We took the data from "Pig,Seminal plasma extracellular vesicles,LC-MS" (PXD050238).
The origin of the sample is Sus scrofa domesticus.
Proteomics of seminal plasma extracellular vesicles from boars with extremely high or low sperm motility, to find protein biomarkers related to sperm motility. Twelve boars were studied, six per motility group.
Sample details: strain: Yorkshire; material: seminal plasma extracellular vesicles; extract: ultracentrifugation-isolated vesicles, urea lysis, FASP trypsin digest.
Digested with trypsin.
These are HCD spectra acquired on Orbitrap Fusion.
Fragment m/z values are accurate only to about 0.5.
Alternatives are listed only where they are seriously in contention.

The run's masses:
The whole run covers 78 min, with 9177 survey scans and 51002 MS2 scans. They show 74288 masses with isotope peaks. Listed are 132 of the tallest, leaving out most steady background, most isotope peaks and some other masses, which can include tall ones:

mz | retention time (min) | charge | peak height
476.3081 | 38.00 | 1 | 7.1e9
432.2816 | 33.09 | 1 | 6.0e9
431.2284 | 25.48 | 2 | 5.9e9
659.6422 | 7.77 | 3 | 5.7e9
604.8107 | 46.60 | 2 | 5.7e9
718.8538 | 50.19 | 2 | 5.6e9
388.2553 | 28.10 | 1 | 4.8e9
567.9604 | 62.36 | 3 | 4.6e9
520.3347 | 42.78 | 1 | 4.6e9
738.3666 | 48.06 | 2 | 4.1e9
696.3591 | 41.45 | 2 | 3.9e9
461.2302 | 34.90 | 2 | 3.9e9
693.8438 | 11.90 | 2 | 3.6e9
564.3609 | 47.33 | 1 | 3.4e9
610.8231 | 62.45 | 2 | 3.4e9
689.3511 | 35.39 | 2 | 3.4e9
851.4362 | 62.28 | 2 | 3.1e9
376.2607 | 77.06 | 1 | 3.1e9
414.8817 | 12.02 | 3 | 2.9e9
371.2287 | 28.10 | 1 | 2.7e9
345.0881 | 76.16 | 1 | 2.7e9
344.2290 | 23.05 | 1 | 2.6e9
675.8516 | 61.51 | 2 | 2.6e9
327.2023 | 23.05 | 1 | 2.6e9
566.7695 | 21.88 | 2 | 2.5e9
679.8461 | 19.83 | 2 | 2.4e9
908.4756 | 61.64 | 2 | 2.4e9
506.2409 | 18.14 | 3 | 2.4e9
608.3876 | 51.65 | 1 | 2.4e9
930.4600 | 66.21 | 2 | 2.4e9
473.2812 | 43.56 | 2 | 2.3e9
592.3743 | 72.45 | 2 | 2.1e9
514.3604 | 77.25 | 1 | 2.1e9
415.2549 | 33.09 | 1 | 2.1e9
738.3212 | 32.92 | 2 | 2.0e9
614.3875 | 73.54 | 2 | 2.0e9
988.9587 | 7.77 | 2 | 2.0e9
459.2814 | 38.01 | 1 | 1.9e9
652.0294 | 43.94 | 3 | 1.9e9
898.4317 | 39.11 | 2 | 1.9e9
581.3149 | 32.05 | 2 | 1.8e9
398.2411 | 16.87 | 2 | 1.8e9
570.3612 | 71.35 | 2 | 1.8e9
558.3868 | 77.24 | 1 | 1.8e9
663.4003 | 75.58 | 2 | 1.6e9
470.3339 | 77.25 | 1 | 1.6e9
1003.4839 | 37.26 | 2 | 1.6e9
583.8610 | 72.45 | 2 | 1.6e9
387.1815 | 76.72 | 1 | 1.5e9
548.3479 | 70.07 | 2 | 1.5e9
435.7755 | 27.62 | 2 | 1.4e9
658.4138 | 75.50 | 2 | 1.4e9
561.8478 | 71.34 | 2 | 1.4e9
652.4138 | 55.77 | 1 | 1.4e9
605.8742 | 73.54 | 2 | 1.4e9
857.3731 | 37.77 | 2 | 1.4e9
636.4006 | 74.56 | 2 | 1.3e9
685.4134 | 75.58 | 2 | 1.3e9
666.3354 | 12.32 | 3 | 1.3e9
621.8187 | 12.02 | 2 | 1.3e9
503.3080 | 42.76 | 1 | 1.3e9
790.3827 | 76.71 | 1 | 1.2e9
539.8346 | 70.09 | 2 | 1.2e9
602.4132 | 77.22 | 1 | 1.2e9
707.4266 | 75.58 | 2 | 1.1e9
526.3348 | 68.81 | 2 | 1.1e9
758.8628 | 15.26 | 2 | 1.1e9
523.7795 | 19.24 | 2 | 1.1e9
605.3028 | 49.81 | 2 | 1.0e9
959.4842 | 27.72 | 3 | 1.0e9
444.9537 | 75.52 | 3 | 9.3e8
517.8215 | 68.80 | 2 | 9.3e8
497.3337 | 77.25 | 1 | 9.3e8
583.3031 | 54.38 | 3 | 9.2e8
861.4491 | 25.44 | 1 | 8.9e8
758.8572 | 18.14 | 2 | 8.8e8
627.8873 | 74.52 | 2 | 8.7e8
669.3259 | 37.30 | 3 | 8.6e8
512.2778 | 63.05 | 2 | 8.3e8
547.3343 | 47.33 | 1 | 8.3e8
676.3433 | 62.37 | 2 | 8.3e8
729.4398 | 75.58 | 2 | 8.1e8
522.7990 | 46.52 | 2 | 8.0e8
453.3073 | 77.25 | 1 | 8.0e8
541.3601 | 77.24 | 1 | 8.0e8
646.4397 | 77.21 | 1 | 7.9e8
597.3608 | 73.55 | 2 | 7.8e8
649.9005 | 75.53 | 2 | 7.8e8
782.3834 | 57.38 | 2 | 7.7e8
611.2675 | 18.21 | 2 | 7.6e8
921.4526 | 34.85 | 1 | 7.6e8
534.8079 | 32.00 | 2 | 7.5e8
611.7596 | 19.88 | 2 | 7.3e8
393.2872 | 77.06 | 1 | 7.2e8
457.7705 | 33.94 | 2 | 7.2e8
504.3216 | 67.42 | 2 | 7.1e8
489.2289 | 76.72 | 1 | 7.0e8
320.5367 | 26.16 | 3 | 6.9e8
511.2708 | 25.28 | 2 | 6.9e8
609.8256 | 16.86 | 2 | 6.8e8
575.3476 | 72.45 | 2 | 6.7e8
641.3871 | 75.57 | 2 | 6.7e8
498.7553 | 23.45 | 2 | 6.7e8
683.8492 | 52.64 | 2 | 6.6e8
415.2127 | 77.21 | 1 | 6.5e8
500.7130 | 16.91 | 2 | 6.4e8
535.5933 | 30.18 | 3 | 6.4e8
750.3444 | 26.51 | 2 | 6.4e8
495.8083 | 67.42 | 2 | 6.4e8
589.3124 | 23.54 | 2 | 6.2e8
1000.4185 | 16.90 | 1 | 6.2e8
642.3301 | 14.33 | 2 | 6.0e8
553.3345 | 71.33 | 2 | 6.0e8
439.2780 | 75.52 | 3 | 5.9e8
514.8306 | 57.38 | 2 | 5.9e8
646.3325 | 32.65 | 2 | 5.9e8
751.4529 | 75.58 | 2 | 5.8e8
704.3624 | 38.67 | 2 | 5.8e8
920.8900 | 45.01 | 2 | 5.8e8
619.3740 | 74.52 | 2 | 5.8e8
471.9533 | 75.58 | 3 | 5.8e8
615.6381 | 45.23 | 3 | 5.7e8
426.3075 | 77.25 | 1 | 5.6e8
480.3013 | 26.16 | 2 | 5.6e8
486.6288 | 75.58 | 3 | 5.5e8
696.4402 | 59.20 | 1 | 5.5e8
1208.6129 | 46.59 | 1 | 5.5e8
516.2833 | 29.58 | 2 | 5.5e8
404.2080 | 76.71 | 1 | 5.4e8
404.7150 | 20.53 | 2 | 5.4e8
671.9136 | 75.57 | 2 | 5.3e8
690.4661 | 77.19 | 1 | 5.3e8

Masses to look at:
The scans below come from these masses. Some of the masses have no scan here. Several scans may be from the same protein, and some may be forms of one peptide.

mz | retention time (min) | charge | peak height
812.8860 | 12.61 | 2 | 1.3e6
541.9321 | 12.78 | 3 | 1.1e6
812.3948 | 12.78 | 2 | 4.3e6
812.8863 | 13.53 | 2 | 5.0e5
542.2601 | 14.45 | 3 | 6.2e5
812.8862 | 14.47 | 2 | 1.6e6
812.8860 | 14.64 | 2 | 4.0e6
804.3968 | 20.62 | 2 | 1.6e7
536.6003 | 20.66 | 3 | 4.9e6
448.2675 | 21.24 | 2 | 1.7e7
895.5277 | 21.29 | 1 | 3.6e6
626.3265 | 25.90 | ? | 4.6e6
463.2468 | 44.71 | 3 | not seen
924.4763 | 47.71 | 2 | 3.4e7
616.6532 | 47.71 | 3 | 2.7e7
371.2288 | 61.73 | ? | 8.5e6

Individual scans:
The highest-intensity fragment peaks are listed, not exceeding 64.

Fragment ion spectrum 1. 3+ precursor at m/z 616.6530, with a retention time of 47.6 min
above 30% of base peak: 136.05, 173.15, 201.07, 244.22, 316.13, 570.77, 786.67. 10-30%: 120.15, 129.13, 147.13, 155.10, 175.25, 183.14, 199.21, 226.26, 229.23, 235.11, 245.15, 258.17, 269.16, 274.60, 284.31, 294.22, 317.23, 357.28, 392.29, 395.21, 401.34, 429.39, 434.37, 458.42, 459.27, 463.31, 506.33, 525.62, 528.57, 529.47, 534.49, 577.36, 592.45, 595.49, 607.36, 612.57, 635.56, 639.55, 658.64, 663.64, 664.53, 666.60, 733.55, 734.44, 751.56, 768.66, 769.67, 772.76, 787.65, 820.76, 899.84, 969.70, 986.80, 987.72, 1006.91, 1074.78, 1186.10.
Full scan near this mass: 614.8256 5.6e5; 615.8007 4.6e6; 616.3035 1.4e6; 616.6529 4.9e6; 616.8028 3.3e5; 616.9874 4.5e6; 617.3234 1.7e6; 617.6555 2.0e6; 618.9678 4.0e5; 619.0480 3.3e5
Matched peaks: 147.13 y1, 244.22 y2, 357.28 y3, 458.42 y4, 529.47 y5, 658.64 y6, 786.67 y7, 986.80 y9, 201.07 b2, 316.13 b3, 429.39 b4, 592.45 b5, 734.44 b7, 129.13 y1-H2O, 226.26 y2-H2O, 183.14 b2-H2O, 173.15 a2, 136.05 imm(Y), 787.65 y7 M+1
Peptide: AEDIYAAQSLQEATLPK
Posterior probability: 0.99
Source protein: G protein-coupled receptor class C group 5 member C (GPRC5C, A0A287BM30)

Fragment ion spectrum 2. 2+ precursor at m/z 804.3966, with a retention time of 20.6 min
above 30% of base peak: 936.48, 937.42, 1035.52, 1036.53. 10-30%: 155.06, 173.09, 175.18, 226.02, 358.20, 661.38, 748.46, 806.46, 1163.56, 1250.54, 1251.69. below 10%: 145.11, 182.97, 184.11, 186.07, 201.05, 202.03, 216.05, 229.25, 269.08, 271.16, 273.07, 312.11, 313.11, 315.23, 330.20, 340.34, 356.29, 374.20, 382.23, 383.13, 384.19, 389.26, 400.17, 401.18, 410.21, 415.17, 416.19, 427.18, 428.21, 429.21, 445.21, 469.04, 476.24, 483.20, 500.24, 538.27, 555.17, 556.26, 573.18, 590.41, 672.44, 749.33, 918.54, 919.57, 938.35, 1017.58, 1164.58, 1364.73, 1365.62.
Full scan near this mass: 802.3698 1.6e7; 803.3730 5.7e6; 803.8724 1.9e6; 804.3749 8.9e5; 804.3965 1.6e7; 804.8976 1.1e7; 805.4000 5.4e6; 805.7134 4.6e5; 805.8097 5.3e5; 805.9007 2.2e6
Matched peaks: 175.18 y1, 389.26 y3, 476.24 y4, 590.41 y5, 661.38 y6, 748.46 y7, 936.48 y9, 1035.52 y10, 1163.56 y11, 1250.54 y12, 1364.73 y13, 173.09 b2, 358.20 b4, 445.21 b5, 672.44 b7, 271.16 y2-NH3, 918.54 y9-H2O, 1017.58 y10-H2O, 155.06 b2-H2O, 226.02 b3-H2O, 427.18 b5-H2O, 555.17 b6-H2O, 556.26 b6-NH3, 145.11 a2, 330.20 a4, 749.33 y7 M+1, 937.42 y9 M+1, 1036.53 y10 M+1, 1164.58 y11 M+1, 1251.69 y12 M+1, 1365.62 y13 M+1
Peptide: ATANSQVMGSANSTLR
Posterior probability: 0.99
Source protein: G protein-coupled receptor class C group 5 member C (GPRC5C, A0A287BM30)

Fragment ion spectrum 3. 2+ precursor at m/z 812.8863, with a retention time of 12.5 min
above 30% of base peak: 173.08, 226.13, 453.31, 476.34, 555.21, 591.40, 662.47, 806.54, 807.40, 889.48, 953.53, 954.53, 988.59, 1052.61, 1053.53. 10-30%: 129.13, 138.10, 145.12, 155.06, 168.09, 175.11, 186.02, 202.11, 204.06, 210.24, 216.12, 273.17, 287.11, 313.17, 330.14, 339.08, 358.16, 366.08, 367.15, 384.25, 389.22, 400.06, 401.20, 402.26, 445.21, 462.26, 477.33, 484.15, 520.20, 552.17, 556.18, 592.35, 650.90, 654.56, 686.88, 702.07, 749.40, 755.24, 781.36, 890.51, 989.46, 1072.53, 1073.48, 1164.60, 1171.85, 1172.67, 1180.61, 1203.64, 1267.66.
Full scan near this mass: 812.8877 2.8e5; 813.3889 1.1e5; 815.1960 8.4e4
Against scan 2, the neutral mass is about 16.98 Da heavier. Recurring here: that scan's b2, b4, b5, y1, y3 and y4. Shifted by that mass: scan 2's y9 to 953.53, y10 to 1052.61, y11 to 1180.61, y12 to 1267.66.
Matched peaks: 175.11 y1, 389.22 y3, 476.34 y4, 591.40 y5, 662.47 y6, 749.40 y7, 806.54 y8, 953.53 y9, 1052.61 y10, 1180.61 y11, 1267.66 y12, 173.08 b2, 358.16 b4, 445.21 b5, 226.13 b3-H2O, 145.12 a2, 216.12 a3, 592.35 y5 M+1, 807.40 y8 M+1, 954.53 y9 M+1, 1053.53 y10 M+1
Peptide: ATANSQVM[Oxidation]GSAN[Deamidated]STLR
Posterior probability: 0.98
Source protein: G protein-coupled receptor class C group 5 member C (GPRC5C, A0A287BM30)

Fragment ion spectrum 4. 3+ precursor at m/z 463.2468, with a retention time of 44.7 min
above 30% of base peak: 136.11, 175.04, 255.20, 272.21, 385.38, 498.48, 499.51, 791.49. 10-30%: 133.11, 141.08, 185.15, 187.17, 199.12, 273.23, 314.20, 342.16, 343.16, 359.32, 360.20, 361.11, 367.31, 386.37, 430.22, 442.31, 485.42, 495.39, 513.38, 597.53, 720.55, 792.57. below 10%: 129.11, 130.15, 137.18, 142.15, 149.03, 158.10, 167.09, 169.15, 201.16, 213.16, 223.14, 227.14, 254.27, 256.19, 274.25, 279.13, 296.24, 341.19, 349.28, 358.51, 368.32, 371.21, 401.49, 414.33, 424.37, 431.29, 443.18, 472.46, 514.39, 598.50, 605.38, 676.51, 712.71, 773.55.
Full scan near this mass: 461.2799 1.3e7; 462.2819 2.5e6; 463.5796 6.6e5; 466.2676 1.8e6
Matched peaks: 175.04 y1, 272.21 y2, 385.38 y3, 498.48 y4, 597.53 y5, 169.15 b2, 442.31 b5, 513.38 b6, 676.51 b7, 791.49 b8, 254.27 y2-H2O, 414.33 a5, 367.31 b4-H2O or y3-H2O, 136.11 imm(Y), 386.37 y3 M+1, 499.51 y4 M+1, 598.50 y5 M+1, 792.57 b8 M+1
Peptide: APSEGAYDVILPR
Posterior probability: 0.99
Source protein: G protein-coupled receptor class C group 5 member C (GPRC5C, A0A287BM30)

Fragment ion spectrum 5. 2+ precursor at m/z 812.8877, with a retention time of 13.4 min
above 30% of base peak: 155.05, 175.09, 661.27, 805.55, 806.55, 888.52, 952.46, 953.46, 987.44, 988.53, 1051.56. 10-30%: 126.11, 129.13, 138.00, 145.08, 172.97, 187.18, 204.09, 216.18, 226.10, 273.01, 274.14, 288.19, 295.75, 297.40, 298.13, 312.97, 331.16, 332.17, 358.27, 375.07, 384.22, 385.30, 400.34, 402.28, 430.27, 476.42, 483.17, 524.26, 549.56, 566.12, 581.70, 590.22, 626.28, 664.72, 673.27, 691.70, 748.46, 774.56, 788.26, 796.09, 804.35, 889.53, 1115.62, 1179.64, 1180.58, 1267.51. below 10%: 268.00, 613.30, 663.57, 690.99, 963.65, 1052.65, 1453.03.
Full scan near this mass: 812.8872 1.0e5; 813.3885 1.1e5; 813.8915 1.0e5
Same precursor as scan 3. A modification may sit on another residue here, which would move the fragments between the two sites. The peaks in common include scan 3's b2, b4, y1, y4 and y12.
Matched peaks: 175.09 y1, 288.19 y2, 476.42 y4, 590.22 y5, 661.27 y6, 748.46 y7, 805.55 y8, 952.46 y9, 1051.56 y10, 1267.51 y12, 172.97 b2, 358.27 b4, 673.27 b7, 155.05 b2-H2O, 226.10 b3-H2O, 145.08 a2, 216.18 a3, 806.55 y8 M+1, 953.46 y9 M+1, 1052.65 y10 M+1
Peptide: ATANSQ[Deamidated]VM[Oxidation]GSANSTLR
Posterior probability: 0.85
Other possibilities: ATAN[Deamidated]SQVM[Oxidation]GSANSTLR [0.10]
Source protein: G protein-coupled receptor class C group 5 member C (GPRC5C, A0A287BM30)

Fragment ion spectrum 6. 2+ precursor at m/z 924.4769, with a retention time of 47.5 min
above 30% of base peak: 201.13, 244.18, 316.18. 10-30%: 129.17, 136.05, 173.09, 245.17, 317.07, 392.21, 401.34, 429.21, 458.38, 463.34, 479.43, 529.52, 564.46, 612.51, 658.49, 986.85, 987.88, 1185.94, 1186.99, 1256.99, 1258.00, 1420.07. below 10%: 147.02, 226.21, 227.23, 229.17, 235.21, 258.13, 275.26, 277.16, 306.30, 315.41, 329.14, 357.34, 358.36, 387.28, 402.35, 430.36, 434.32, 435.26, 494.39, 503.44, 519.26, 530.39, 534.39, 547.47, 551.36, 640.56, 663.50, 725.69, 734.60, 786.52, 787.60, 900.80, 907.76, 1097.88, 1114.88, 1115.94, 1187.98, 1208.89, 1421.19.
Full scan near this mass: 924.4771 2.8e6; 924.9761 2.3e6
Same neutral mass as scan 1, in a different charge state and at about the same time. Recurring here: scan 1's y1, y2, y3, y4, y5, y6, y7 and y9.
Matched peaks: 147.02 y1, 244.18 y2, 357.34 y3, 458.38 y4, 529.52 y5, 658.49 y6, 786.52 y7, 986.85 y9, 1114.88 y10, 1185.94 y11, 1256.99 y12, 1420.07 y13, 201.13 b2, 316.18 b3, 429.21 b4, 663.50 b6, 734.60 b7, 129.17 y1-H2O, 226.21 y2-H2O, 640.56 y6-H2O, 1097.88 y10-NH3, 173.09 a2, 401.34 a4, 564.46 a5, 136.05 imm(Y), 430.36 b4 M+1, 987.88 y9 M+1, 1186.99 y11 M+1, 1258.00 y12 M+1, 1421.19 y13 M+1
Peptide: AEDIYAAQSLQEATLPK
Posterior probability: 0.99
Source protein: G protein-coupled receptor class C group 5 member C (GPRC5C, A0A287BM30)

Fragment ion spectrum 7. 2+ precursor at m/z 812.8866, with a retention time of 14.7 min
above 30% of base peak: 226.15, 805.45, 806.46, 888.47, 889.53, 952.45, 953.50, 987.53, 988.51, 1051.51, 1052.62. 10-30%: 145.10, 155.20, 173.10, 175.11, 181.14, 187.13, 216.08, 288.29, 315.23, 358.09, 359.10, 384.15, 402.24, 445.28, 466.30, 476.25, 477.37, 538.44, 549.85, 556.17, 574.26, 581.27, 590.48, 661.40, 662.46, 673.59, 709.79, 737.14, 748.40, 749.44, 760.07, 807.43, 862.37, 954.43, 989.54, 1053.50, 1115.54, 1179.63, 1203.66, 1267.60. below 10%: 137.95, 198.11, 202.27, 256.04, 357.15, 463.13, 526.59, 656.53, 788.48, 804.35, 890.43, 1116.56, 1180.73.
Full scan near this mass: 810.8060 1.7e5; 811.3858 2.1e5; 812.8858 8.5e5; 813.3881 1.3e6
The same precursor as scan 3, but 2 min later. A modification may sit on another residue here, which would move the fragments between the two sites. The peaks in common include that scan's b2, b4, b5, y1, y4 and y12.
Matched peaks: 175.11 y1, 288.29 y2, 476.25 y4, 661.40 y6, 748.40 y7, 805.45 y8, 952.45 y9, 1051.51 y10, 1267.60 y12, 173.10 b2, 358.09 b4, 445.28 b5, 574.26 b6, 226.15 b3-H2O, 556.17 b6-H2O, 145.10 a2, 216.08 a3, 806.46 y8 M+1
Peptide: ATANSQ[Deamidated]VM[Oxidation]GSANSTLR
Posterior probability: 0.65
Other possibilities: ATAN[Deamidated]SQVM[Oxidation]GSANSTLR [0.30]
Source protein: G protein-coupled receptor class C group 5 member C (GPRC5C, A0A287BM30)

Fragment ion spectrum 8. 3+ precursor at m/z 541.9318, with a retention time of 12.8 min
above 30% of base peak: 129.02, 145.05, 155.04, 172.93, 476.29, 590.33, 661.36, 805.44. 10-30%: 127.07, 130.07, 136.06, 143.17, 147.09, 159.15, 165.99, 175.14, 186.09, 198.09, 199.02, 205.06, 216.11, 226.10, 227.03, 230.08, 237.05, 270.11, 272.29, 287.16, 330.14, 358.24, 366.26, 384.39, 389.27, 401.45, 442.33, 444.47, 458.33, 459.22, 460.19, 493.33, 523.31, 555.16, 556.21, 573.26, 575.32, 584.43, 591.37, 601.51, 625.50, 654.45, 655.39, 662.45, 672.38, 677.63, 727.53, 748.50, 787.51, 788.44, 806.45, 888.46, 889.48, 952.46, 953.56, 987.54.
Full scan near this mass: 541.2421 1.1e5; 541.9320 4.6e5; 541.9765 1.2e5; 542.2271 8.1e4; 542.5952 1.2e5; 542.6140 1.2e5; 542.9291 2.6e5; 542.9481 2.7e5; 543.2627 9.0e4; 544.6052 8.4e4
Compared with scan 3, this peptide measures about 0.98 Da lighter. Recurring here: that scan's b4, y1, y3 and y4.
Matched peaks: 175.14 y1, 389.27 y3, 476.29 y4, 590.33 y5, 661.36 y6, 748.50 y7, 805.44 y8, 952.46 y9, 358.24 b4, 573.26 b6, 672.38 b7, 459.22 y4-NH3, 788.44 y8-NH3, 155.04 b2-H2O, 226.10 b3-H2O, 145.05 a2, 216.11 a3, 330.14 a4, 591.37 y5 M+1, 662.45 y6 M+1, 806.45 y8 M+1, 953.56 y9 M+1
Peptide: ATANSQVM[Oxidation]GSANSTLR
Posterior probability: 0.99
Source protein: G protein-coupled receptor class C group 5 member C (GPRC5C, A0A287BM30)

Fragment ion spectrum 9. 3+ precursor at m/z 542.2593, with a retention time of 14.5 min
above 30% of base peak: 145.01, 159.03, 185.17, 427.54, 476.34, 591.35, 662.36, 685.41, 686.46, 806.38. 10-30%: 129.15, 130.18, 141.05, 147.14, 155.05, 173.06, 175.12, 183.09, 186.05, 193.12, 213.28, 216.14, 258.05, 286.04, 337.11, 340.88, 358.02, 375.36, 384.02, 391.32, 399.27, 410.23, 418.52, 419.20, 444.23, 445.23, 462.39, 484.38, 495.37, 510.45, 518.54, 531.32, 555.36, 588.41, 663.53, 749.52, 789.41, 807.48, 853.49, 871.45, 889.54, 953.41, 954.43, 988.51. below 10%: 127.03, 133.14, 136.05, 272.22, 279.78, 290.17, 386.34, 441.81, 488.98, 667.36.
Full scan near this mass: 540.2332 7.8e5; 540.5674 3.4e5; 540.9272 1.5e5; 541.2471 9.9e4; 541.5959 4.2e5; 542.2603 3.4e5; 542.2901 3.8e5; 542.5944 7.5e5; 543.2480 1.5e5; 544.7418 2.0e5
The same neutral mass as scan 3, in a different charge state, but 2 min later. Shared peaks include that scan's b2, y1, y4, y5, y6, y7, y8 and y9.
Matched peaks: 175.12 y1, 476.34 y4, 591.35 y5, 662.36 y6, 749.52 y7, 375.36 y7^2+, 806.38 y8, 953.41 y9, 173.06 b2, 410.23 b8^2+, 789.41 y8-NH3, 155.05 b2-H2O, 145.01 a2, 216.14 a3, 663.53 y6 M+1, 807.48 y8 M+1, 954.43 y9 M+1
Peptide: ATANSQVM[Oxidation]GSAN[Deamidated]STLR
Posterior probability: 0.99
Source protein: G protein-coupled receptor class C group 5 member C (GPRC5C, A0A287BM30)

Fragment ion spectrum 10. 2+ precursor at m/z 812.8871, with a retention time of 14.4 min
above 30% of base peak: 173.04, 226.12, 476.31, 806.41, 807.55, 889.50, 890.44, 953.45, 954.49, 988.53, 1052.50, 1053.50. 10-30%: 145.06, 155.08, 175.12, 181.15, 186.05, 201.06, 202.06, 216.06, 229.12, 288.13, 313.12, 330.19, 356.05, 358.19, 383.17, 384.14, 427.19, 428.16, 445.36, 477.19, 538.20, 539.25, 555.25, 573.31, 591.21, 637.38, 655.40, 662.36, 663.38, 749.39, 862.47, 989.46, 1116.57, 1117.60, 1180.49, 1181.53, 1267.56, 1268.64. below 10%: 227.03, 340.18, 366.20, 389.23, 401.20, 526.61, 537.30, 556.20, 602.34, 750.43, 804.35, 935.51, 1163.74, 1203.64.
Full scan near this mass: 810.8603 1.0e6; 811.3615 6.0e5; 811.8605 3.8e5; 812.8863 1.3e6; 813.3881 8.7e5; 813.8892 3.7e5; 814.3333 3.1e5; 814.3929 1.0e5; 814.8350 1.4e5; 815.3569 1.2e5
The same precursor as scan 5. A modification may sit on another residue here, which would move the fragments between the two sites. Shared peaks include scan 5's b2, b4, y1, y2, y4 and y12.
Matched peaks: 175.12 y1, 288.13 y2, 389.23 y3, 476.31 y4, 662.36 y6, 749.39 y7, 806.41 y8, 953.45 y9, 1052.50 y10, 1180.49 y11, 1267.56 y12, 173.04 b2, 358.19 b4, 445.36 b5, 573.31 b6, 155.08 b2-H2O, 226.12 b3-H2O, 340.18 b4-H2O, 427.19 b5-H2O, 555.25 b6-H2O, 655.40 b7-NH3, 145.06 a2, 216.06 a3, 330.19 a4, 591.21 y5 or y11^2+, 477.19 y4 M+1, 663.38 y6 M+1, 750.43 y7 M+1, 807.55 y8 M+1, 954.49 y9 M+1, 1053.50 y10 M+1, 1181.53 y11 M+1, 1268.64 y12 M+1
Peptide: ATANSQVM[Oxidation]GSAN[Deamidated]STLR
Posterior probability: 0.98
Source protein: G protein-coupled receptor class C group 5 member C (GPRC5C, A0A287BM30)

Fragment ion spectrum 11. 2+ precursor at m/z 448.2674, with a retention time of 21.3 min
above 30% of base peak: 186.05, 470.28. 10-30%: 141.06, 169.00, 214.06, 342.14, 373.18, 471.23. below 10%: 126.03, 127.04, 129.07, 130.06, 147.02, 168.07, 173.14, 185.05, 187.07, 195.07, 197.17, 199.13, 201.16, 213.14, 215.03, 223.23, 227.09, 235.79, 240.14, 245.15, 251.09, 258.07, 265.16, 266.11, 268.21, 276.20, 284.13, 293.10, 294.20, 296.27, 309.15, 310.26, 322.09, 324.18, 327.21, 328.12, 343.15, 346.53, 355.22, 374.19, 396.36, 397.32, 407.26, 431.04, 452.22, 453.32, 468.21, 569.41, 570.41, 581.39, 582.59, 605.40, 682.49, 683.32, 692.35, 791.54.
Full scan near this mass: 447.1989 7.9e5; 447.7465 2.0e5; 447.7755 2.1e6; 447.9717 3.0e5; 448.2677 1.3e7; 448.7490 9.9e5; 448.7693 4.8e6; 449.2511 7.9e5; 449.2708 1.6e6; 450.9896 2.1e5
Matched peaks: 147.02 y1, 276.20 y2, 373.18 y3, 470.28 y4, 569.41 y5, 682.49 y6, 342.14 y6^2+, 214.06 b2, 327.21 b3, 129.07 y1-H2O, 258.07 y2-H2O, 452.22 y4-H2O, 197.17 b2-NH3, 310.26 b3-NH3, 186.05 a2, 374.19 y3 M+1, 471.23 y4 M+1, 570.41 y5 M+1, 683.32 y6 M+1
Peptide: NVLVPPEK
Posterior probability: 0.99
Source protein: MARVEL domain-containing protein (A0A8D0ZUY3)

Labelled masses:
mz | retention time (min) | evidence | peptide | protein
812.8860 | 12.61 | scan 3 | ATANSQVM[Oxidation]GSAN[Deamidated]STLR | GPRC5C
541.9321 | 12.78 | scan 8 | ATANSQVM[Oxidation]GSANSTLR | GPRC5C
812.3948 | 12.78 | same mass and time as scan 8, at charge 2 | ATANSQVM[Oxidation]GSANSTLR | GPRC5C
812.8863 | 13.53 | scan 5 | ATANSQ[Deamidated]VM[Oxidation]GSANSTLR (site uncertain) | GPRC5C
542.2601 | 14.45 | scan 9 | ATANSQVM[Oxidation]GSAN[Deamidated]STLR | GPRC5C
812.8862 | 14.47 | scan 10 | ATANSQVM[Oxidation]GSAN[Deamidated]STLR | GPRC5C
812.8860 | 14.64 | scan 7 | ATANSQ[Deamidated]VM[Oxidation]GSANSTLR (site uncertain) | GPRC5C
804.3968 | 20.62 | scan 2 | ATANSQVMGSANSTLR | GPRC5C
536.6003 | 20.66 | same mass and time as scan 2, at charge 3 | ATANSQVMGSANSTLR | GPRC5C
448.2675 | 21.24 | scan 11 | NVLVPPEK | MARVEL domain-containing protein (A0A8D0ZUY3)
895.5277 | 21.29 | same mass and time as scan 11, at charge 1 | NVLVPPEK | MARVEL domain-containing protein (A0A8D0ZUY3)
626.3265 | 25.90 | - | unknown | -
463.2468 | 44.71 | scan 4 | APSEGAYDVILPR | GPRC5C
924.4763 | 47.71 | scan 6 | AEDIYAAQSLQEATLPK | GPRC5C
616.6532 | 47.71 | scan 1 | AEDIYAAQSLQEATLPK | GPRC5C
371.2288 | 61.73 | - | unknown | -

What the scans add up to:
- Scans 1, 2, 3, 4, 5, 6, 7, 8, 9 and 10: 3 peptides of G protein-coupled receptor class C group 5 member C (GPRC5C, A0A287BM30). These scans cover residues 427-472 of its 487 residues.